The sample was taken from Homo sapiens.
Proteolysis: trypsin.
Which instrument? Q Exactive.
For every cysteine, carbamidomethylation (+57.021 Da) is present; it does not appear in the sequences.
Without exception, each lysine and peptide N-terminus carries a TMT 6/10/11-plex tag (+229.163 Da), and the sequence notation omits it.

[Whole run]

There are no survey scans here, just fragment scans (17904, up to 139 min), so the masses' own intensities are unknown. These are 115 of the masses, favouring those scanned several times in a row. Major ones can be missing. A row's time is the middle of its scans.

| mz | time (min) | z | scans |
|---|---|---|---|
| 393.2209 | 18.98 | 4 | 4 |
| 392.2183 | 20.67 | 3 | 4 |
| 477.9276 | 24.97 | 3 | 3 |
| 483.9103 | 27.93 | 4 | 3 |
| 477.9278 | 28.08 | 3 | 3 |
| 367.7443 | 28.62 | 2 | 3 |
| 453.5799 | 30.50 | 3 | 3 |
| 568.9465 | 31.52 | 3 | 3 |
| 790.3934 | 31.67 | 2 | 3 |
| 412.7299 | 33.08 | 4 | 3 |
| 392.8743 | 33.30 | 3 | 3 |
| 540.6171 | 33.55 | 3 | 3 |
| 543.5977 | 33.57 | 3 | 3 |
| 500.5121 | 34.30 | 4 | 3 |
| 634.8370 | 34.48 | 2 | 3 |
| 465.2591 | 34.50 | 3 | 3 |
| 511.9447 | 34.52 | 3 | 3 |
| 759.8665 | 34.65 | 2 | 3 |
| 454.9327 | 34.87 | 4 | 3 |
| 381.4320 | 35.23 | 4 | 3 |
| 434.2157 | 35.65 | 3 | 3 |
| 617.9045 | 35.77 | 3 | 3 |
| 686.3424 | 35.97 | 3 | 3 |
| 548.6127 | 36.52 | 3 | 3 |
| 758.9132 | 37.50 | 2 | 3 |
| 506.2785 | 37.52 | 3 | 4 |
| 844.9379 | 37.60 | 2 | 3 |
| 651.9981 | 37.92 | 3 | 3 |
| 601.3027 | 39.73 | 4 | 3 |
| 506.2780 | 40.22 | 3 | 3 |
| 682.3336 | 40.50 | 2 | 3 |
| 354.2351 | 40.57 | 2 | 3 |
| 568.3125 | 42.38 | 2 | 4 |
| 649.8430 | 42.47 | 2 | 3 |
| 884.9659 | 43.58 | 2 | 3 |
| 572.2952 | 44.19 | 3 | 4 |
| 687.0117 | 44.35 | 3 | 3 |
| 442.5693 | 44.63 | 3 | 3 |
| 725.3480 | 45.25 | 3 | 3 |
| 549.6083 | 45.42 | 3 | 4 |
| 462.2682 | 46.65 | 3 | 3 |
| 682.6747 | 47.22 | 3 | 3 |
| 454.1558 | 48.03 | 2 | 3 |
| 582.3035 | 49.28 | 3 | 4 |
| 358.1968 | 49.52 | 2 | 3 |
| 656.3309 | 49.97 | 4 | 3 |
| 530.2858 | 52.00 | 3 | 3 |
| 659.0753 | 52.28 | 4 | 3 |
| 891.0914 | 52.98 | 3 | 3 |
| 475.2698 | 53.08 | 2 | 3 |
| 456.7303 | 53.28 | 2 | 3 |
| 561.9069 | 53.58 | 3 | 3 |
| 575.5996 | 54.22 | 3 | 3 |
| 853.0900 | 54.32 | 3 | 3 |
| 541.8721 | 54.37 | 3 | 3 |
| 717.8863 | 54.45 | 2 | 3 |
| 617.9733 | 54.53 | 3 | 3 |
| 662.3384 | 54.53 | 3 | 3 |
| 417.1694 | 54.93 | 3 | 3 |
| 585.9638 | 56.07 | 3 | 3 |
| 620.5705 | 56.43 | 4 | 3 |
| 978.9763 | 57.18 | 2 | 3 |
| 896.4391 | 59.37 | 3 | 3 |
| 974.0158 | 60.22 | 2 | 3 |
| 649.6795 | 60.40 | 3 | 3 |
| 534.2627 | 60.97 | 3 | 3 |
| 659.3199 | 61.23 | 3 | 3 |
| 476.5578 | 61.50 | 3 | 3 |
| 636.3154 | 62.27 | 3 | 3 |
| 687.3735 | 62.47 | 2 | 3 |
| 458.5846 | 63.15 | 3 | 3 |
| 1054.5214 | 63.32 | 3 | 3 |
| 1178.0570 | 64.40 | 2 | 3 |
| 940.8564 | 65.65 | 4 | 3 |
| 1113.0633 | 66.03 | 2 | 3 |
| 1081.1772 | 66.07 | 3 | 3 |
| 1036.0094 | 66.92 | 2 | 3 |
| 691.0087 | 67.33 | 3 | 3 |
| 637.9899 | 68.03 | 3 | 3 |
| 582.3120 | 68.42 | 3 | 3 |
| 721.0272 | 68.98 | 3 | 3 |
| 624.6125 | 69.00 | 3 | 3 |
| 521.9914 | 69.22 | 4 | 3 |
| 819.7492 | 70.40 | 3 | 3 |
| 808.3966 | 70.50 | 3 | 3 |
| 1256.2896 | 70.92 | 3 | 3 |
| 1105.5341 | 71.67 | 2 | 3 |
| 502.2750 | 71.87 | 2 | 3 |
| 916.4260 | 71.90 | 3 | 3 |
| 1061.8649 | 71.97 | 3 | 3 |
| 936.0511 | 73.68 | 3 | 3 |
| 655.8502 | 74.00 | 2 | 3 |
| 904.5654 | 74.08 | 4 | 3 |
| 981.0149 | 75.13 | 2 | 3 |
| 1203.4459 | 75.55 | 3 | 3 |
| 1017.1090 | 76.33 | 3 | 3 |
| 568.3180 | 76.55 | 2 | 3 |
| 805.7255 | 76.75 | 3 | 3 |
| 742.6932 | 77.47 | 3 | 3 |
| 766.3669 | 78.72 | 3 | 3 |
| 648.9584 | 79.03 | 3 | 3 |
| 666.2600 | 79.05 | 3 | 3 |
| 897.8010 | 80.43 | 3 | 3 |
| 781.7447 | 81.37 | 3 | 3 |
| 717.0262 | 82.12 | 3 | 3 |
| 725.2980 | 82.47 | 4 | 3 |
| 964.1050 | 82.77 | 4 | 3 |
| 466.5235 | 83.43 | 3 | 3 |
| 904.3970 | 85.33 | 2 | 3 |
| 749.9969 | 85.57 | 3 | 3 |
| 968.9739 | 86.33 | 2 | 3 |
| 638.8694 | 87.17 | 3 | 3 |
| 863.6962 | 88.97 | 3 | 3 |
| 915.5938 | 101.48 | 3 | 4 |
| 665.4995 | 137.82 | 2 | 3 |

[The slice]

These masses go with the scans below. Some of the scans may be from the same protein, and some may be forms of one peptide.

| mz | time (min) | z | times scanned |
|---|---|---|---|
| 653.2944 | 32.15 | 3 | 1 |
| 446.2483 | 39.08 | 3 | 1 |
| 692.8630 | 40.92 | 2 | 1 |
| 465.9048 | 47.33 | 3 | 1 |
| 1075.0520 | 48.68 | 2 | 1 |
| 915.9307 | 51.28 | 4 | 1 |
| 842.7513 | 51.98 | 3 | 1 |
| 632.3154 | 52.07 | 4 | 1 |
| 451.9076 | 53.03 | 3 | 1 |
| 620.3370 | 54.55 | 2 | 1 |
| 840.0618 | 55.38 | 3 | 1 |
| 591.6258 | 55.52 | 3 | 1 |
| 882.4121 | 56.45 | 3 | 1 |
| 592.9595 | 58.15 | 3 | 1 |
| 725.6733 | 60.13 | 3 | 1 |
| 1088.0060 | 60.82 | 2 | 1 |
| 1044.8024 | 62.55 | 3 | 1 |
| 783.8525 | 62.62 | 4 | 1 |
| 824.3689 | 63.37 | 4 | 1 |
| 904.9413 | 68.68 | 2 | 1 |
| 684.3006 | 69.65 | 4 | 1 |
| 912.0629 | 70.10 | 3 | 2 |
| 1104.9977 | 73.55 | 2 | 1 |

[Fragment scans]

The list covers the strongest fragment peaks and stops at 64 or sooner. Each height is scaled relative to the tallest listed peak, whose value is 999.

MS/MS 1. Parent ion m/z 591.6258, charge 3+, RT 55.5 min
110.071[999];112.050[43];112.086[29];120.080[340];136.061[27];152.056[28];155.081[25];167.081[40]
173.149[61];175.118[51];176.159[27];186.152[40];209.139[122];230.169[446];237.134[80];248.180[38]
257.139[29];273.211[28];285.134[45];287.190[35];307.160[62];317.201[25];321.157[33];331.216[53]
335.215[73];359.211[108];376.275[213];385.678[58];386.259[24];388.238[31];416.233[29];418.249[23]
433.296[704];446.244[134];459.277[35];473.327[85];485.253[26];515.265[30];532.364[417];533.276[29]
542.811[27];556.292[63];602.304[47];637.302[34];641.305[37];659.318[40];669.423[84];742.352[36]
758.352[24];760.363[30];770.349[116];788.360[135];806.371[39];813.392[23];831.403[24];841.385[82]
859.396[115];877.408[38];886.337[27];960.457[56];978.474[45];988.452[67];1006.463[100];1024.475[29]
Fragment ions:
376.28  y1 +K
433.30  y2 +G
532.36  y3 +V
669.42  y4 +H
335.22  y4++
359.21  b1 +E
446.24  b2 +S
533.28  b3 +S
886.34  b6 +S[+79.9663]GE
515.27  b3-H2O
659.32  b5-H3PO4
788.36  b6-H3PO4
859.40  b7-H3PO4
1006.46  b8-H3PO4
331.22  a1
418.25  a2
209.14  internal-HV-CO
237.13  internal-HV
257.14  internal-FH-CO
285.13  internal-FH
110.07  H immonium
120.08  F immonium
230.17  cleaved tag
Peptide matches:
1. ESSS[+79.9663]GEAFHVGK, probability 95%
2. ESS[+79.9663]SGEAFHVGK, probability 5%
Localization is not certain.
Protein: Alpha-2-HS-glycoprotein (AHSG, P12763, Bos taurus), a common contaminant

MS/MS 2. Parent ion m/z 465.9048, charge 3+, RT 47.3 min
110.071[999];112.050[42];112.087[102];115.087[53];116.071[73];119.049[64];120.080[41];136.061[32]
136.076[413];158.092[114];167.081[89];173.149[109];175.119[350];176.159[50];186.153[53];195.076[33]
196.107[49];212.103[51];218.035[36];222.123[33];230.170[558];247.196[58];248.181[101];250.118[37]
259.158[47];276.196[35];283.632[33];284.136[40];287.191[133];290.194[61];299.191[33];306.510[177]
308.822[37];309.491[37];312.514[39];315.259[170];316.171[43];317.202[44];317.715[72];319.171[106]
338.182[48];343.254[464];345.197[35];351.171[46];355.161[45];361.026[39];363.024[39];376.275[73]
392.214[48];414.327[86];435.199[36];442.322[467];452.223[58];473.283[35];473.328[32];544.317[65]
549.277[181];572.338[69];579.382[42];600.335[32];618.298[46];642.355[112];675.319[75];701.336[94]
Fragment ions:
175.12  y1 +R
338.18  y2 +Y
452.22  y3 +N
549.28  y4 +P
343.25  b1 +L
442.32  b2 +V
579.38  b3 +H
290.19  b3++
158.09  y1-NH3
435.20  y3-NH3
618.30  y5-H3PO4
315.26  a1
414.33  a2
212.10  internal-PN
110.07  H immonium
112.09  R-NH3 immonium
136.08  Y immonium
230.17  cleaved tag
Peptide matches:
1. LVHTS[+79.9663]PNYR, probability 90%
2. LVHT[+79.9663]SPNYR, probability 10%
Localization is not certain.
Protein: Probable E3 ubiquitin-protein ligase HERC1 (HERC1, Q15751)

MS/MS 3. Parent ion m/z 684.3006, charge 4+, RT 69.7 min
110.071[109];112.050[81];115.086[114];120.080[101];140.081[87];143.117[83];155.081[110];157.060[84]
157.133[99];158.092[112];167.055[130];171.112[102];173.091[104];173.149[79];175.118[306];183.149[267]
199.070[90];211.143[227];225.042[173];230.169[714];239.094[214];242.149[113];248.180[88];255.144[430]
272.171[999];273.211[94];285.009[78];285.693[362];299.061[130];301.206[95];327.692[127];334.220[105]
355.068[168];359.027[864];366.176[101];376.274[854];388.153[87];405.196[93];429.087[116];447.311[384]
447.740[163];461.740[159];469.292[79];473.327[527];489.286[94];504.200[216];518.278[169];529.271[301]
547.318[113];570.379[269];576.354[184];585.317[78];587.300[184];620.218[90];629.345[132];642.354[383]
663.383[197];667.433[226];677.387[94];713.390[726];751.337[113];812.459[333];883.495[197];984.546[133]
Fragment ions: none made
Peptide matches: not identified

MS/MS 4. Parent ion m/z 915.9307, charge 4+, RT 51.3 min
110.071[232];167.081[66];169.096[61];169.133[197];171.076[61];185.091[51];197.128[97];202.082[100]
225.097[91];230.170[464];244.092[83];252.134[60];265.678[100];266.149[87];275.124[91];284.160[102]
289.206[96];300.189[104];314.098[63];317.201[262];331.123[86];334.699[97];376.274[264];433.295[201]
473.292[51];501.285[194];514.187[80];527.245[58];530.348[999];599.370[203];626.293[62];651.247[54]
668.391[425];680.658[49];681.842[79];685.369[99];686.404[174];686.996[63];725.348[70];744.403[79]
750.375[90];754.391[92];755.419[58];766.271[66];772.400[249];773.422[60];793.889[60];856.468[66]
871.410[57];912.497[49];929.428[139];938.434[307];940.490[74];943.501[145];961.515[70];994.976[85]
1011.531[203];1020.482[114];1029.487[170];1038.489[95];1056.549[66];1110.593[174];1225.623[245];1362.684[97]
Fragment ions:
376.27  y1 +K
433.30  y2 +G
530.35  y3 +P
265.68  y3++
871.41  y6 +SS[+79.9663]S
317.20  b1 +S
501.29  b3 +PS
685.37  b5 +PS
772.40  b6 +S
940.49  b8 +PA
1011.53  b9 +A
1110.59  b10 +V
1225.62  b11 +N[+0.9840]
1362.68  b12 +H
681.84  b12++
750.38  b13++ +H
793.89  b14++ +S
938.43  b17++ +SSD
994.98  b18++ +I
1038.49  b19++ +S
599.37  y4-H2O
300.19  y4-H2O++
686.40  y5-H3PO4
961.52  y8-H3PO4
754.39  b6-H2O
929.43  b17-H2O++
1029.49  b19-H2O++
289.21  a1
473.29  a3
744.40  a6
912.50  a8
167.08  internal-PS-H2O
169.10  internal-PA
169.13  internal-PV-CO
185.09  internal-PS
197.13  internal-PV
202.08  internal-SN
225.10  internal-HS
244.09  internal-NE
266.15  internal-SPV-H2O
275.12  internal-HH
284.16  internal-SPV
331.12  internal-SNE
527.25  internal-PVSNE
110.07  H immonium
230.17  cleaved tag
Peptide matches:
1. SPSPSSPAAVN[+0.9840]HHSSSDISPVSNESTSS[+79.9663]SPGK, probability 90%
Protein: Peroxisomal membrane protein PEX14 (PEX14, O75381)

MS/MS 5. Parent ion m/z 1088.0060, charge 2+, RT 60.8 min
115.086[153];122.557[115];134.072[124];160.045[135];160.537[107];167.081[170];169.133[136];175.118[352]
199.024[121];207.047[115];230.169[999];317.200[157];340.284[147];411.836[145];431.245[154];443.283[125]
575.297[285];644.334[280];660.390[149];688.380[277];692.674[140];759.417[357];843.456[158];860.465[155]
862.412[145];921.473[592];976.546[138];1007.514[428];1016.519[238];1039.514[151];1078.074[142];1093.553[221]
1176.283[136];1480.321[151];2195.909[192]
Fragment ions:
175.12  y1 +R
644.33  y6
317.20  b1 +S
431.25  b2 +N
575.30  b4 +SG
688.38  b5 +L
759.42  b6 +A
860.47  b7 +T
921.47  y9-CH4SO
660.39  a5
230.17  cleaved tag
Peptide matches:
1. SNSGLATYS[+79.9663]PPM[+15.9949]GPVSER, probability 75%
2. SNSGLATY[+79.9663]SPPM[+15.9949]GPVSER, probability 10%
Localization is not certain.
Protein: Neurofibromin (NF1, P21359)

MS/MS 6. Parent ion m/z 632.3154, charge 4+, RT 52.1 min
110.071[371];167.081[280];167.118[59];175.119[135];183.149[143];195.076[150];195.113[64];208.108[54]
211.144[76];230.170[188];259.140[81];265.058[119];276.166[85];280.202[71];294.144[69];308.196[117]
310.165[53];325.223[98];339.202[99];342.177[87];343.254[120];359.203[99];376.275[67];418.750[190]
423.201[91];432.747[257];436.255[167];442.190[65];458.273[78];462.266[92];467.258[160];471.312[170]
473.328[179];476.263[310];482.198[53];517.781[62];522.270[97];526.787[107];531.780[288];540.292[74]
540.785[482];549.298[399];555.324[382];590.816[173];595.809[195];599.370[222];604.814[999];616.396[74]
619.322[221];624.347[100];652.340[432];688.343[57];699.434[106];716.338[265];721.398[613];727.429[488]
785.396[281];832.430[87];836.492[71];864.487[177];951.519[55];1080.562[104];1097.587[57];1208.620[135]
Fragment ions:
175.12  y1 +R
276.17  y2 +T
423.20  y3 +M[+15.9949]
522.27  y4 +V
619.32  y5 +P
310.17  y5++
442.19  y7++ +PS[+79.9663]
343.25  b1 +L
471.31  b2 +Q
599.37  b3 +Q
727.43  b4 +Q
864.49  b5 +H
432.75  b5++
951.52  b6 +S
476.26  b6++
1080.56  b7 +E
540.79  b7++
1208.62  b8 +Q
604.81  b8++
259.14  y2-NH3
359.20  y3-CH4SO
458.27  y4-CH4SO
555.32  y5-CH4SO
688.34  y6-H3PO4
785.40  y7-H3PO4
467.26  b6-H2O++
531.78  b7-H2O++
595.81  b8-H2O++
699.43  a4
836.49  a5
167.12  internal-PP-CO
183.15  internal-PL-CO
195.11  internal-PP
211.14  internal-PL
265.06  internal-PS[+79.9663]
308.20  internal-PPL
339.20  internal-PLQ
436.26  internal-QPPL
482.20  internal-QHSE
110.07  H immonium
230.17  cleaved tag
Peptide matches:
1. LQQQHSEQPPLQPS[+79.9663]PVM[+15.9949]TR, probability 99%
Protein: Torsin-1A-interacting protein 1 (TOR1AIP1, Q5JTV8)

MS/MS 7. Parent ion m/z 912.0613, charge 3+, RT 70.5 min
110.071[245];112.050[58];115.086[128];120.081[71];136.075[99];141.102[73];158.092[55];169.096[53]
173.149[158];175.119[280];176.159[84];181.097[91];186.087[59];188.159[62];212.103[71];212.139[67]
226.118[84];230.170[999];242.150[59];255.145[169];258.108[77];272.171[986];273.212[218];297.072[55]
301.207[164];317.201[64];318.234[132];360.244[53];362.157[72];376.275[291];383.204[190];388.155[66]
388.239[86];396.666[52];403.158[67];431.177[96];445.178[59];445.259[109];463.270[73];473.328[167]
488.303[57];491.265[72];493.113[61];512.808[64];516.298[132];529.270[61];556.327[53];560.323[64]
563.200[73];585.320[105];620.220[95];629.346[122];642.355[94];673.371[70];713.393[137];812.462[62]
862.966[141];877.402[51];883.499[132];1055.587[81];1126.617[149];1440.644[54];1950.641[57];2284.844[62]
Fragment ions: none made
Peptide matches: no confident match

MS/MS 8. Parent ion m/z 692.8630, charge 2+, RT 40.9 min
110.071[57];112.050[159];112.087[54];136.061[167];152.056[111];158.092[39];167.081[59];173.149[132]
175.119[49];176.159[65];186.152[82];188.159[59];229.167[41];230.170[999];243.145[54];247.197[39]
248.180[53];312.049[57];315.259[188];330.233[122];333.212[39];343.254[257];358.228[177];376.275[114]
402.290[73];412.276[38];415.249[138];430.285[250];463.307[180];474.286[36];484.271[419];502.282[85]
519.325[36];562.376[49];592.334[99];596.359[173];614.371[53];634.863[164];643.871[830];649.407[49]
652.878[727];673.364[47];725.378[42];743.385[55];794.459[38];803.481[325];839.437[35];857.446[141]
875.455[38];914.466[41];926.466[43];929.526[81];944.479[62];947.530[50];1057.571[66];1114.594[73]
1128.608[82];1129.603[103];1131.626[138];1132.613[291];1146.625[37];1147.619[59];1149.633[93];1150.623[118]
Fragment ions:
376.28  y1 +K
463.31  y2 +S
562.38  y3 +V
649.41  y4 +S
803.48  y6 +PG
358.23  b1 +Q
415.25  b2 +G
929.53  y8-H3PO4
484.27  b3-H3PO4
725.38  b6-H3PO4
330.23  a1
643.87  p-H3PO4++
230.17  cleaved tag
Peptide matches:
1. QGS[+79.9663]PGSVSK, probability 99%
Protein: Insulin-like growth factor 2 mRNA-binding protein 3 (IGF2BP3, O00425)

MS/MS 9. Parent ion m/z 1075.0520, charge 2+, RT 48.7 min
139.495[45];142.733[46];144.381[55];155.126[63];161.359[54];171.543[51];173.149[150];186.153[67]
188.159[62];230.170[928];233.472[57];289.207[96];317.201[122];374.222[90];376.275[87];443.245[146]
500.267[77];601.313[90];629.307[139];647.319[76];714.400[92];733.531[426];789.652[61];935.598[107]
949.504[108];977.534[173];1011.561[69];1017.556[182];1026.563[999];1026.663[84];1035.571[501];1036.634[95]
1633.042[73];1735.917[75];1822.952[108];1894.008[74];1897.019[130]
Fragment ions:
376.28  y1 +K
733.53  y2 +K
935.60  y4 +SD
1036.63  y5 +T
317.20  b1 +S
374.22  b2 +G
443.25  b3-H3PO4
500.27  b4-H3PO4
629.31  b5-H3PO4
289.21  a1
230.17  cleaved tag
Peptide matches:
1. SGS[+79.9663]GEIGSETSDKK, probability 95%
Protein: Bridge-like lipid transfer protein family member 3B (BLTP3B, A0JNW5)

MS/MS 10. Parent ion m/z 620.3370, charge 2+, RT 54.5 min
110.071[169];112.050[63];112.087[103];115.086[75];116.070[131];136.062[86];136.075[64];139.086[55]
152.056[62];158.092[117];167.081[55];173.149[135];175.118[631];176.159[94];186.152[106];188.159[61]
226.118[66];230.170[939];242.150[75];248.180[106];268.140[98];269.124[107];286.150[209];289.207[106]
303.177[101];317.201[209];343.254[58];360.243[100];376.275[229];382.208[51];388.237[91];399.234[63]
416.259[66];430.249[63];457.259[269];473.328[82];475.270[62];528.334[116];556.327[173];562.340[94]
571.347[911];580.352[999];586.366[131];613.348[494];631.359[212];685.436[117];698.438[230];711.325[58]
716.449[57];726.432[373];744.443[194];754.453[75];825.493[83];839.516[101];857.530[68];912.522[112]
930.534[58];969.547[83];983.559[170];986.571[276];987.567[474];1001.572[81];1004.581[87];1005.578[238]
Fragment ions:
175.12  y1 +R
303.18  y2 +Q
416.26  y3 +I
586.37  y5 +GI
685.44  y6 +V
317.20  b1 +S
388.24  b2 +A
711.33  b5 +S[+79.9663]VG
158.09  y1-NH3
286.15  y2-NH3
399.23  y3-NH3
754.45  y7-H3PO4
825.49  y8-H3PO4
457.26  b3-H3PO4
556.33  b4-H3PO4
613.35  b5-H3PO4
726.43  b6-H3PO4
839.52  b7-H3PO4
289.21  a1
360.24  a2
571.35  p-H3PO4++
112.09  R-NH3 immonium
230.17  cleaved tag
Peptide matches:
1. SAS[+79.9663]VGIIQR, probability 99%
Protein: Glycerol-3-phosphate acyltransferase 3 (GPAT3, Q53EU6)

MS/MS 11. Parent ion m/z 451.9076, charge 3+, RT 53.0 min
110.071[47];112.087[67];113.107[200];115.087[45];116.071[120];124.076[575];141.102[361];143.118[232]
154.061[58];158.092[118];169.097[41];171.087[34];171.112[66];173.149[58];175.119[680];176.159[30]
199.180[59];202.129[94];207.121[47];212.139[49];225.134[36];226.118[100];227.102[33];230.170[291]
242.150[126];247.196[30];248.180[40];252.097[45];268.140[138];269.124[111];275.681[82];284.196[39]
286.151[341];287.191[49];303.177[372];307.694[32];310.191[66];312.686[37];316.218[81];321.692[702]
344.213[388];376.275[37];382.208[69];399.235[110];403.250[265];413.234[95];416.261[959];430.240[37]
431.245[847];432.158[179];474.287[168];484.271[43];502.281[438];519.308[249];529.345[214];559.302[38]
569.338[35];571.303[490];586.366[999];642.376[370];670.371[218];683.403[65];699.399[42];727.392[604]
Compared with scan 10, this peptide measures about 114.04 Da heavier. Shared peaks include that scan's y1, y2, y3 and y5. Shifted by that mass: that scan's b1 to 431.25 (b2 here), b2 to 502.28 (b3 here).
Fragment ions:
175.12  y1 +R
303.18  y2 +Q
416.26  y3 +I
529.35  y4 +I
586.37  y5 +G
344.21  b1 +N
431.25  b2 +S
502.28  b3 +A
158.09  y1-NH3
286.15  y2-NH3
399.24  y3-NH3
569.34  y5-NH3
413.23  b2-H2O
484.27  b3-H2O
571.30  b4-H3PO4
670.37  b5-H3PO4
727.39  b6-H3PO4
316.22  a1
403.25  a2
474.29  a3
143.12  internal-GI-CO
171.11  internal-GI
242.15  internal-IQ
284.20  internal-GII
112.09  R-NH3 immonium
230.17  cleaved tag
Peptide matches:
1. NSAS[+79.9663]VGIIQR, probability 99%
Protein: Glycerol-3-phosphate acyltransferase 3 (GPAT3, Q53EU6)

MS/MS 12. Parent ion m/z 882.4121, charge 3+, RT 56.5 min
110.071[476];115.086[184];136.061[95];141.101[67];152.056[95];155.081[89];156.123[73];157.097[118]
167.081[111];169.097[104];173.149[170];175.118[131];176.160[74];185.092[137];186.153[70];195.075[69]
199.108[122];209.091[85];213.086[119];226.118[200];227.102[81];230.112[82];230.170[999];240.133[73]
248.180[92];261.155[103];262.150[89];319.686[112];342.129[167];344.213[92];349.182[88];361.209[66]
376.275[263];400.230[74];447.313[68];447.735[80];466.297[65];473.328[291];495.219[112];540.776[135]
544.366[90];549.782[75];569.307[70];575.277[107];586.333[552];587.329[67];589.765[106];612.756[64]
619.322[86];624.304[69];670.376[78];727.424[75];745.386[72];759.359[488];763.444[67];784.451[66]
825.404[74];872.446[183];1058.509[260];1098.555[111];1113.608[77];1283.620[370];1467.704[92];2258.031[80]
Fragment ions:
175.12  y1 +R
262.15  y2 +S
349.18  y3 +S
575.28  y5 +PE
759.36  y7 +PS
872.45  y8 +L
1058.51  y10 +GE
1283.62  y12 +PQ
1467.70  y14 +PS
361.21  b1 +M
589.77  b8++
586.33  b3-H3PO4
540.78  b8-H3PO4++
495.22  internal-PPGEN
230.17  cleaved tag
Peptide matches:
1. MRS[+79.9663]PPGENPSPQGELPSPESSR, probability 90%
2. MRSPPGENPS[+79.9663]PQGELPSPESSR, probability 5%
Localization is not certain.
Protein: Zinc finger protein 496 (ZNF496, Q96IT1)

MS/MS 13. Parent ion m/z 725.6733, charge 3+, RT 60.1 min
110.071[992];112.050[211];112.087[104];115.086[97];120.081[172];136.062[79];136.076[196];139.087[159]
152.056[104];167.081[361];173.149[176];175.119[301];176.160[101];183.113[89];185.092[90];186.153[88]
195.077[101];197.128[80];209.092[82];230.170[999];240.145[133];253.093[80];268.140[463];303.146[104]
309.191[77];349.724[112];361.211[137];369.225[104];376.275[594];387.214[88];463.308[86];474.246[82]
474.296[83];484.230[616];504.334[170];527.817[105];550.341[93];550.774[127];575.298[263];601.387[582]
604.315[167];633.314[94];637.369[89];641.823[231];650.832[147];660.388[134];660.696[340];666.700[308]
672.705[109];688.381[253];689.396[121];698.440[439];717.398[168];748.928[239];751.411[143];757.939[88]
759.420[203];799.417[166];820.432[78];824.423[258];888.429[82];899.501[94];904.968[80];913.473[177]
Fragment ions:
175.12  y1 +R
888.43  y8
575.30  b4
688.38  b5 +L
759.42  b6 +A
824.42  y8-CH4SO
660.39  a5
112.09  R-NH3 immonium
136.08  Y immonium
230.17  cleaved tag
Peptide matches:
1. SNSGLATY[+79.9663]SPPM[+15.9949]GPVSER, probability 55%
2. SNSGLATYS[+79.9663]PPM[+15.9949]GPVSER, probability 25%
3. SNSGLAT[+79.9663]YSPPM[+15.9949]GPVSER, probability 5%
4. something else, probability 15%
Localization is not certain.
Protein: Neurofibromin (NF1, P21359)

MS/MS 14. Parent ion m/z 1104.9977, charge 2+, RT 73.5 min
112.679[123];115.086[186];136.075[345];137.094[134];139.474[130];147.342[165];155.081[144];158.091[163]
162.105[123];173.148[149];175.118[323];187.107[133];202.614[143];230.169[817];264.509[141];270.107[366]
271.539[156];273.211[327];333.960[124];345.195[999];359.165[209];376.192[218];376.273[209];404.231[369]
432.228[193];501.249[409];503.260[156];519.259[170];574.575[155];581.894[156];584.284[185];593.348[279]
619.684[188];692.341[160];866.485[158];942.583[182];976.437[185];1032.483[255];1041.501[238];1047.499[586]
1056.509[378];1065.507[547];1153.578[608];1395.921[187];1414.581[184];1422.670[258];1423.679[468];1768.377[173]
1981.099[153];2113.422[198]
Fragment ions:
175.12  y1 +R
376.19  y3 +NS
1153.58  y10
1422.67  y13 +PGD
345.20  b1 +D
432.23  b2 +S
519.26  b3 +S
158.09  y1-NH3
359.17  y3-NH3
501.25  b3-H2O
404.23  a2
270.11  internal-PGD
136.08  Y immonium
230.17  cleaved tag
Peptide matches:
1. DSSTS[+79.9663]PGDYVLSVSENSR, probability 60%
2. DSST[+79.9663]SPGDYVLSVSENSR, probability 30%
3. something else, probability 10%
Localization is not certain.
Protein: Adapter molecule crk (CRK, P46108)

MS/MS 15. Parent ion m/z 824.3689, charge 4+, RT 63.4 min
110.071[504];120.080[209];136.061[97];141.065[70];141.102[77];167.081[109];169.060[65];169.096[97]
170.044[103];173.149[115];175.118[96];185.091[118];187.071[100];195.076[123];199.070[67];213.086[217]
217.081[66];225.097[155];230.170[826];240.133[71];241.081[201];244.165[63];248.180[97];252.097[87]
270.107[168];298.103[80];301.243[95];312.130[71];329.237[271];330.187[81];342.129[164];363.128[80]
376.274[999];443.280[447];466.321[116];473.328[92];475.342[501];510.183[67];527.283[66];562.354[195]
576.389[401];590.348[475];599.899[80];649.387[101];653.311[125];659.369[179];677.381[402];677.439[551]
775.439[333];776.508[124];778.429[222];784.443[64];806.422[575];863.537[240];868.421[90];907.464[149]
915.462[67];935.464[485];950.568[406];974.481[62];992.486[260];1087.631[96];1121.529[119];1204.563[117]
Fragment ions:
376.27  y1 +K
475.34  y2 +V
576.39  y3 +T
677.44  y4 +T
776.51  y5 +V
863.54  y6 +S
950.57  y7 +S
1087.63  y8 +H
329.24  b1 +V
443.28  b2 +N
590.35  b3 +F
677.38  b4 +S
806.42  b5 +E
935.46  b6 +E
992.49  b7 +G
1121.53  b8 +E
659.37  b4-H2O
974.48  b7-H2O
1204.56  b9-H3PO4
301.24  a1
562.35  a3
649.39  a4
778.43  a5
907.46  a6
169.06  internal-EG-H2O
187.07  internal-EG
199.07  internal-SE-H2O
217.08  internal-SE
225.10  internal-SH
312.13  internal-SSH
110.07  H immonium
120.08  F immonium
230.17  cleaved tag
Peptide matches:
1. VNFSEEGET[+79.9663]EEDDQDSSHSSVTTVK, probability 50%
2. VNFSEEGETEEDDQDS[+79.9663]SHSSVTTVK, probability 30%
3. VNFSEEGETEEDDQDSS[+79.9663]HSSVTTVK, probability 20%
Localization is not certain.
Protein: Torsin-1A-interacting protein 1 (TOR1AIP1, Q5JTV8)

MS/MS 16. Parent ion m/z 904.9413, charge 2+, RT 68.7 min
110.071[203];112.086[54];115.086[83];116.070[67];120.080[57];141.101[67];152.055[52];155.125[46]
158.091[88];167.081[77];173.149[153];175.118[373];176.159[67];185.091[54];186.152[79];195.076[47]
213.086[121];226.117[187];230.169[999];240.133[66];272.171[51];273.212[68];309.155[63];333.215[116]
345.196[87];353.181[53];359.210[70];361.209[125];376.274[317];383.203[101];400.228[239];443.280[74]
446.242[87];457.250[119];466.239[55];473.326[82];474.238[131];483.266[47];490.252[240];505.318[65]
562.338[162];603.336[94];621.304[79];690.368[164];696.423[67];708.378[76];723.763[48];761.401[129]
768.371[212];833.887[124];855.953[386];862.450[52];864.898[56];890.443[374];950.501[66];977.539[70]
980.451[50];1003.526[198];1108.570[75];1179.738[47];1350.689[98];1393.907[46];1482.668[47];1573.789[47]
Fragment ions:
175.12  y1 +R
400.23  y3 +PQ
361.21  b1 +M
490.25  b2 +E
603.34  b3 +I
690.37  b4 +S
761.40  b5 +A
890.44  b6 +E
1003.53  b7 +L
158.09  y1-NH3
383.20  y3-NH3
483.27  y4-H3PO4
708.38  y6-H3PO4
950.50  y8-H3PO4
1108.57  y10-H3PO4
1350.69  y12-H3PO4
333.22  a1
862.45  a6
855.95  p-H3PO4++
112.09  R-NH3 immonium
230.17  cleaved tag
Peptide matches:
1. MEISAELPQT[+79.9663]PQR, probability 99%
Protein: E3 ubiquitin-protein ligase UBR1 (UBR1, Q8IWV7)

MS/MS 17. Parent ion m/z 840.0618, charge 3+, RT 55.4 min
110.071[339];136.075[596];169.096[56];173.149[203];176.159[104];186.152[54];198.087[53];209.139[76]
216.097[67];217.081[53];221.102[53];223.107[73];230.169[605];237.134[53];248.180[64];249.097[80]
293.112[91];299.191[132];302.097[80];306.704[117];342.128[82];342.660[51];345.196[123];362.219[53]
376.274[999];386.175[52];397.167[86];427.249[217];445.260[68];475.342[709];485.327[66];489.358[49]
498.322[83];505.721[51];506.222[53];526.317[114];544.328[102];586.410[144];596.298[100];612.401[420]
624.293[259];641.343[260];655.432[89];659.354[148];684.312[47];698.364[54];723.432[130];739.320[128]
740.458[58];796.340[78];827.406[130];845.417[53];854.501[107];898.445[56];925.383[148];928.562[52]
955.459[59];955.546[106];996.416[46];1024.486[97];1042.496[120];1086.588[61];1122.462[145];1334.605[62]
Fragment ions:
376.27  y1 +K
475.34  y2 +V
612.40  y3 +H
306.70  y3++
740.46  y4 +Q
854.50  y5 +N
955.55  y6 +T
1086.59  y7 +M
445.26  b2 +SQ
544.33  b3 +V
659.35  b4 +N[+0.9840]
845.42  b6 +GE
723.43  y4-NH3
362.22  y4-NH3++
427.25  b2-H2O
526.32  b3-H2O
641.34  b4-H2O
698.36  b5-H2O
827.41  b6-H2O
898.45  b7-H2O
955.46  b8-H2O
1042.50  b9-H3PO4
1122.46  b9-H2O
1334.61  b11-H3PO4
198.09  internal-TN-H2O
209.14  internal-HV-CO
216.10  internal-TN
237.13  internal-HV
293.11  internal-YE
302.10  internal-N[+0.9840]GE
110.07  H immonium
136.08  Y immonium
230.17  cleaved tag
Peptide matches:
1. SQVN[+0.9840]GEAGS[+79.9663]YEMTNQHVK, probability 90%
Protein: CTD small phosphatase-like protein 2 (CTDSPL2, Q05D32)

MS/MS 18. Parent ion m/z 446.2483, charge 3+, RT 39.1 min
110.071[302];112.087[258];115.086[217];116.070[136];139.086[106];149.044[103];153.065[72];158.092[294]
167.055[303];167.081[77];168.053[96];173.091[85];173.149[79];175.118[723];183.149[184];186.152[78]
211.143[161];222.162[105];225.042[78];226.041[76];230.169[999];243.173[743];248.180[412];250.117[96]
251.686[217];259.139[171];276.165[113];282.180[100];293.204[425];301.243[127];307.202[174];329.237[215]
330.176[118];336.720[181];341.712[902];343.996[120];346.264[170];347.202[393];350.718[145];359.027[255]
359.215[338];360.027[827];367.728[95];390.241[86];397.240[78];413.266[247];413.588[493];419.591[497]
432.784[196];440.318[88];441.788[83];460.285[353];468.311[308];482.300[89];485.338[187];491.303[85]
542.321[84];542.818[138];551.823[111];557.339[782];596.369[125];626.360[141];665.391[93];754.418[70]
Fragment ions:
175.12  y1 +R
276.17  y2 +T
347.20  y3 +A
460.29  y4 +L
557.34  y5 +P
329.24  b1 +V
485.34  b2 +R
243.17  b2++
307.20  b3++ +Q
158.09  y1-NH3
259.14  y2-NH3
330.18  y3-NH3
626.36  y6-H3PO4
754.42  y7-H3PO4
468.31  b2-NH3
596.37  b3-NH3
341.71  b4-H3PO4++
390.24  b5-H3PO4++
482.30  b7-H3PO4++
301.24  a1
413.59  p-H3PO4+++
173.09  internal-AT
183.15  internal-PL-CO
211.14  internal-PL
282.18  internal-PLA
112.09  R-NH3 immonium
230.17  cleaved tag
Peptide matches:
1. VRQS[+79.9663]PLATR, probability 99%
Protein: Peroxisomal membrane protein PEX14 (PEX14, O75381)

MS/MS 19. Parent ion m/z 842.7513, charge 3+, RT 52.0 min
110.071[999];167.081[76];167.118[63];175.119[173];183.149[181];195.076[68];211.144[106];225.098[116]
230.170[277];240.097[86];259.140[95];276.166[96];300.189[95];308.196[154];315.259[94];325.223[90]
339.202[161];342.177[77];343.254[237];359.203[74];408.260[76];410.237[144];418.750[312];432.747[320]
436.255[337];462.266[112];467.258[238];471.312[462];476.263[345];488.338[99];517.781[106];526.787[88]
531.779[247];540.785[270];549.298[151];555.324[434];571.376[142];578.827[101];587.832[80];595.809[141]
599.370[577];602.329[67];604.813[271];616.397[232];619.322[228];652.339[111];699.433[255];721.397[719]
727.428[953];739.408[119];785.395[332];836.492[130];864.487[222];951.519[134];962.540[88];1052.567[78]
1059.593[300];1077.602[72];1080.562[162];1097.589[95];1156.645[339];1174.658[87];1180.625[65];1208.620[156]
Same neutral mass as scan 6, at another charge and at about the same time. Shared peaks include scan 6's b6++, b7, b7++, b8, b8++, y1, y2 and y5.
Fragment ions:
175.12  y1 +R
276.17  y2 +T
619.32  y5 +PVM[+15.9949]
343.25  b1 +L
471.31  b2 +Q
599.37  b3 +Q
727.43  b4 +Q
864.49  b5 +H
432.75  b5++
951.52  b6 +S
476.26  b6++
1080.56  b7 +E
540.79  b7++
1208.62  b8 +Q
604.81  b8++
259.14  y2-NH3
359.20  y3-CH4SO
555.32  y5-CH4SO
785.40  y7-H3PO4
467.26  b6-H2O++
531.78  b7-H2O++
595.81  b8-H2O++
315.26  a1
571.38  a3
699.43  a4
836.49  a5
1052.57  a7
1180.63  a8
183.15  internal-PL-CO
211.14  internal-PL
225.10  internal-HS
308.20  internal-PPL
339.20  internal-PLQ
436.26  internal-QPPL
110.07  H immonium
230.17  cleaved tag
Peptide matches:
1. LQQQHSEQPPLQPS[+79.9663]PVM[+15.9949]TR, probability 99%
Protein: Torsin-1A-interacting protein 1 (TOR1AIP1, Q5JTV8)

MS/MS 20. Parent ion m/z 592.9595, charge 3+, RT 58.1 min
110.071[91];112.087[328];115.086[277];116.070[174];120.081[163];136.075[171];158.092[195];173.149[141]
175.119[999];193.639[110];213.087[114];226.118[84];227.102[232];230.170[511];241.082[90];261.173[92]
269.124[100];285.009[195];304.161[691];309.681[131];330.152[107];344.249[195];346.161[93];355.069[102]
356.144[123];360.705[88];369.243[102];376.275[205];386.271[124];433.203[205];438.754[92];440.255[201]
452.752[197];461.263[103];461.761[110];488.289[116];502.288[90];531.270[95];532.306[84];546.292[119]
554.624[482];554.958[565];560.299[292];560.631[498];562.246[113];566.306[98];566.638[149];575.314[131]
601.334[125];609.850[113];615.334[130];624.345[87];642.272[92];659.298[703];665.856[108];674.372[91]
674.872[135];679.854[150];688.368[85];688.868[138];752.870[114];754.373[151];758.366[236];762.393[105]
Fragment ions:
175.12  y1 +R
304.16  y2 +E
433.20  y3 +E
562.25  y4 +E
659.30  y5 +P
330.15  y5++
758.37  y6 +V
531.27  y8++ +FR
386.27  b1 +R
193.64  b1++
158.09  y1-NH3
642.27  y5-NH3
532.31  b2-NH3
309.68  b3-H3PO4++
461.26  b5-H3PO4++
688.37  b9-H3PO4++
560.30  p-H3PO4+++
356.14  internal-PEE
112.09  R-NH3 immonium
120.08  F immonium
136.08  Y immonium
230.17  cleaved tag
461.76  b5-H3PO4++ isotope
560.63  p-H3PO4+++ isotope
688.87  b9-H3PO4++ isotope
Peptide matches:
1. RYS[+79.9663]FRVPEEER, probability 99%
Protein: Serine/threonine-protein kinase MRCK alpha (CDC42BPA, Q5VT25)

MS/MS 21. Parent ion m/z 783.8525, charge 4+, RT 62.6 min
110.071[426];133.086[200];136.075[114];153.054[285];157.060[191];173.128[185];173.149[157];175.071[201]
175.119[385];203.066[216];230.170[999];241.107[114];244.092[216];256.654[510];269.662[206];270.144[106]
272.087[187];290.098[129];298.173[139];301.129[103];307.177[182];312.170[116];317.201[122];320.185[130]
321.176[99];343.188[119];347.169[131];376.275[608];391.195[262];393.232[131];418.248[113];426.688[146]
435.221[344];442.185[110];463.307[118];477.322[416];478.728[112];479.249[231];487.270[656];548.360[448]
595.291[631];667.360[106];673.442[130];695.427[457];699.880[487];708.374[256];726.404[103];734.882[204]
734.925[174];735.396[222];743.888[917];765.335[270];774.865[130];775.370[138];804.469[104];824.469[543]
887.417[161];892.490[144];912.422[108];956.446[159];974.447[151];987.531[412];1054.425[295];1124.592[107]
Fragment ions:
376.28  y1 +K
477.32  y2 +T
548.36  y3 +A
695.43  y4 +F
824.47  y5 +E
987.53  y6 +Y
1124.59  y7 +H
974.45  y16++
317.20  b1 +S
418.25  b2 +T
487.27  b3-H3PO4
765.34  b5-H2O
1054.43  b8-H2O
272.09  internal-SDS-H2O
290.10  internal-SDS
110.07  H immonium
136.08  Y immonium
230.17  cleaved tag
Peptide matches:
1. STS[+79.9663]PTSDSISSSSSSADDHYEFATK, probability 98%
Protein: Forkhead box protein N3 (FOXN3, O00409)

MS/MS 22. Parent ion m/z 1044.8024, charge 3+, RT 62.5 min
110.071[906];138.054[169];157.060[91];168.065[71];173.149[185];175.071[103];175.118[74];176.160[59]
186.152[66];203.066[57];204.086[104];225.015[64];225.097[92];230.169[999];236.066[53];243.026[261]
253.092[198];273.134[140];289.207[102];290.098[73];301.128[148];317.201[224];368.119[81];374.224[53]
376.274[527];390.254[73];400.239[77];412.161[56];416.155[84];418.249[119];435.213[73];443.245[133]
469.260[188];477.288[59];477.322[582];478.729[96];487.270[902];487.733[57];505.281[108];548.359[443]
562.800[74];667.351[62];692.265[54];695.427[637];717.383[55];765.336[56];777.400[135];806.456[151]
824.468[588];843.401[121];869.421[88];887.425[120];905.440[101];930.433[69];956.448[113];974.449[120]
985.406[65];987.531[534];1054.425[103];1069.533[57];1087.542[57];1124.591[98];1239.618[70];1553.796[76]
The same neutral mass as scan 21, in a different charge state and at about the same time. Recurring here: that scan's y1, y2, y3, y4, y5, y6, y7 and y16++.
Fragment ions:
376.27  y1 +K
477.32  y2 +T
548.36  y3 +A
695.43  y4 +F
824.47  y5 +E
987.53  y6 +Y
1124.59  y7 +H
562.80  y7++
1239.62  y8 +D
974.45  y16++
317.20  b1 +S
418.25  b2 +T
985.41  b7
806.46  y5-H2O
400.24  b2-H2O
487.27  b3-H3PO4
765.34  b5-H2O
1054.43  b8-H2O
1087.54  b9-H3PO4
289.21  a1
390.25  a2
157.06  internal-SS-H2O
175.07  internal-SS
203.07  internal-SD
225.10  internal-DH-CO
253.09  internal-DH
273.13  internal-HY-CO
290.10  internal-SDS
301.13  internal-HY
368.12  internal-DDH
416.16  internal-DHY
110.07  H immonium
230.17  cleaved tag
Peptide matches:
1. STS[+79.9663]PTSDSISSSSSSADDHYEFATK, probability 65%
2. STSPT[+79.9663]SDSISSSSSSADDHYEFATK, probability 20%
3. STSPTS[+79.9663]DSISSSSSSADDHYEFATK, probability 10%
Localization is not certain.
Protein: Forkhead box protein N3 (FOXN3, O00409)

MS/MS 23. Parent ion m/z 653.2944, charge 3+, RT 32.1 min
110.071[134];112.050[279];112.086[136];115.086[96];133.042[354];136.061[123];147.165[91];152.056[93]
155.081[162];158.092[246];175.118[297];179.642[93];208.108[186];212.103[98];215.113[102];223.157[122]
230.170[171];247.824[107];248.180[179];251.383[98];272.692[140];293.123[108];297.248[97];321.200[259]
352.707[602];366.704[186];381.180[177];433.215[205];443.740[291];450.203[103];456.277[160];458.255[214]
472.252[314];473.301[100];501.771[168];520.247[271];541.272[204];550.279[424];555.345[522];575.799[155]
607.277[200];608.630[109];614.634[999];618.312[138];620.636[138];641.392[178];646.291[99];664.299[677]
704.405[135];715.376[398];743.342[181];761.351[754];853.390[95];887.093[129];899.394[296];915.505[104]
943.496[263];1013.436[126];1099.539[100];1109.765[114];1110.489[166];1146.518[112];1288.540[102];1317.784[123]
Fragment ions:
175.12  y1 +R
433.22  y5
520.25  y6 +S
607.28  y7 +S
664.30  y8 +G
761.35  y9 +P
381.18  y9++
473.30  b2 +RS
366.70  b4++ +VC
443.74  b6++ +PG
943.50  b7 +G
472.25  b7++
158.09  y1-NH3
215.11  y2-NH3
208.11  y5-H2O++
646.29  y8-H2O
743.34  y9-H2O
1288.54  y15-H3PO4
456.28  b2-NH3
555.35  b3-NH3
715.38  b4-NH3
550.28  b9-H3PO4++
915.51  a7
620.64  p-H3PO4+++
155.08  internal-PG
212.10  internal-PGG
112.09  R-NH3 immonium
133.04  C(cam) immonium
230.17  cleaved tag
Peptide matches:
1. RSVCPGGSS[+79.9663]PGSSSGGGR, probability 90%
2. RSVCPGGS[+79.9663]SPGSSSGGGR, probability 5%
Localization is not certain.
Protein: Ankyrin repeat domain-containing protein SOWAHC (SOWAHC, Q53LP3)

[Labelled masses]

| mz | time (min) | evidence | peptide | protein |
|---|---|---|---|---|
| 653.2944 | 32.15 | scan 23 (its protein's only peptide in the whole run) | RSVCPGGSS[+79.9663]PGSSSGGGR (site uncertain) | SOWAHC (rests on one peptide) |
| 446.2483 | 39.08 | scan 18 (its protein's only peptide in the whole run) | VRQS[+79.9663]PLATR | PEX14 (rests on one peptide) |
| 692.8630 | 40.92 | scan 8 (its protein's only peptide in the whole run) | QGS[+79.9663]PGSVSK | IGF2BP3 (rests on one peptide) |
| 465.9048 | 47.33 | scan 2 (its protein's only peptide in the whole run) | LVHTS[+79.9663]PNYR (site uncertain) | HERC1 (rests on one peptide) |
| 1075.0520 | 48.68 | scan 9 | SGS[+79.9663]GEIGSETSDKK | BLTP3B |
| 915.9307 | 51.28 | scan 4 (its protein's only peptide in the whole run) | SPSPSSPAAVN[+0.9840]HHSSSDISPVSNESTSS[+79.9663]SPGK | PEX14 (rests on one peptide) |
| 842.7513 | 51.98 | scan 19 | LQQQHSEQPPLQPS[+79.9663]PVM[+15.9949]TR | TOR1AIP1 |
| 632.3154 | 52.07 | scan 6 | LQQQHSEQPPLQPS[+79.9663]PVM[+15.9949]TR | TOR1AIP1 |
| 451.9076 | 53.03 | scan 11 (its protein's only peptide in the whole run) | NSAS[+79.9663]VGIIQR | GPAT3 (rests on one peptide) |
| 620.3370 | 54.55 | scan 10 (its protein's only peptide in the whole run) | SAS[+79.9663]VGIIQR | GPAT3 (rests on one peptide) |
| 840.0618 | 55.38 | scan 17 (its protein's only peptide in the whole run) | SQVN[+0.9840]GEAGS[+79.9663]YEMTNQHVK | CTDSPL2 (rests on one peptide) |
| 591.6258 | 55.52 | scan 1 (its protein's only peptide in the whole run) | ESSS[+79.9663]GEAFHVGK (site uncertain) | AHSG of Bos taurus, a contaminant (rests on one peptide) |
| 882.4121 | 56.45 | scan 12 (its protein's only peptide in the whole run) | MRS[+79.9663]PPGENPSPQGELPSPESSR (site uncertain) | ZNF496 (rests on one peptide) |
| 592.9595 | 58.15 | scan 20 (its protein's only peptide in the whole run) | RYS[+79.9663]FRVPEEER | CDC42BPA (rests on one peptide) |
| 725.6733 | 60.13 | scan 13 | SNSGLATY[+79.9663]SPPM[+15.9949]GPVSER (site uncertain) | NF1 |
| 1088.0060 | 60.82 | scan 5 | SNSGLATYS[+79.9663]PPM[+15.9949]GPVSER (site uncertain) | NF1 |
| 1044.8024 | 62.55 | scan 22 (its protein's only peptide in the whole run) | STS[+79.9663]PTSDSISSSSSSADDHYEFATK (site uncertain) | FOXN3 (rests on one peptide) |
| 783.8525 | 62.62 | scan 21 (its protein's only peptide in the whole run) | STS[+79.9663]PTSDSISSSSSSADDHYEFATK | FOXN3 (rests on one peptide) |
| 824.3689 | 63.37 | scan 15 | VNFSEEGET[+79.9663]EEDDQDSSHSSVTTVK (site uncertain) | TOR1AIP1 |
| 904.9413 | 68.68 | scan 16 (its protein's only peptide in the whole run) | MEISAELPQT[+79.9663]PQR | UBR1 (rests on one peptide) |
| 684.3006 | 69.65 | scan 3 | not assigned | - |
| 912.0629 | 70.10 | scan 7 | not assigned | - |
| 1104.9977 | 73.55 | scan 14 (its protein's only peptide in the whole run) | DSSTS[+79.9663]PGDYVLSVSENSR (site uncertain) | CRK (rests on one peptide) |

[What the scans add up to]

- Scans 4 and 18: 2 peptides of Peroxisomal membrane protein PEX14 (PEX14, O75381). These scans cover residues 41-49 and 247-278 of its 377 residues.
- Scans 6, 15 and 19: 2 peptides of Torsin-1A-interacting protein 1 (TOR1AIP1, Q5JTV8). These scans cover residues 130-148 and 212-236 of its 583 residues.
- Scans 10 and 11: 2 peptides of Glycerol-3-phosphate acyltransferase 3 (GPAT3, Q53EU6). These scans cover residues 65-74 of its 434 residues.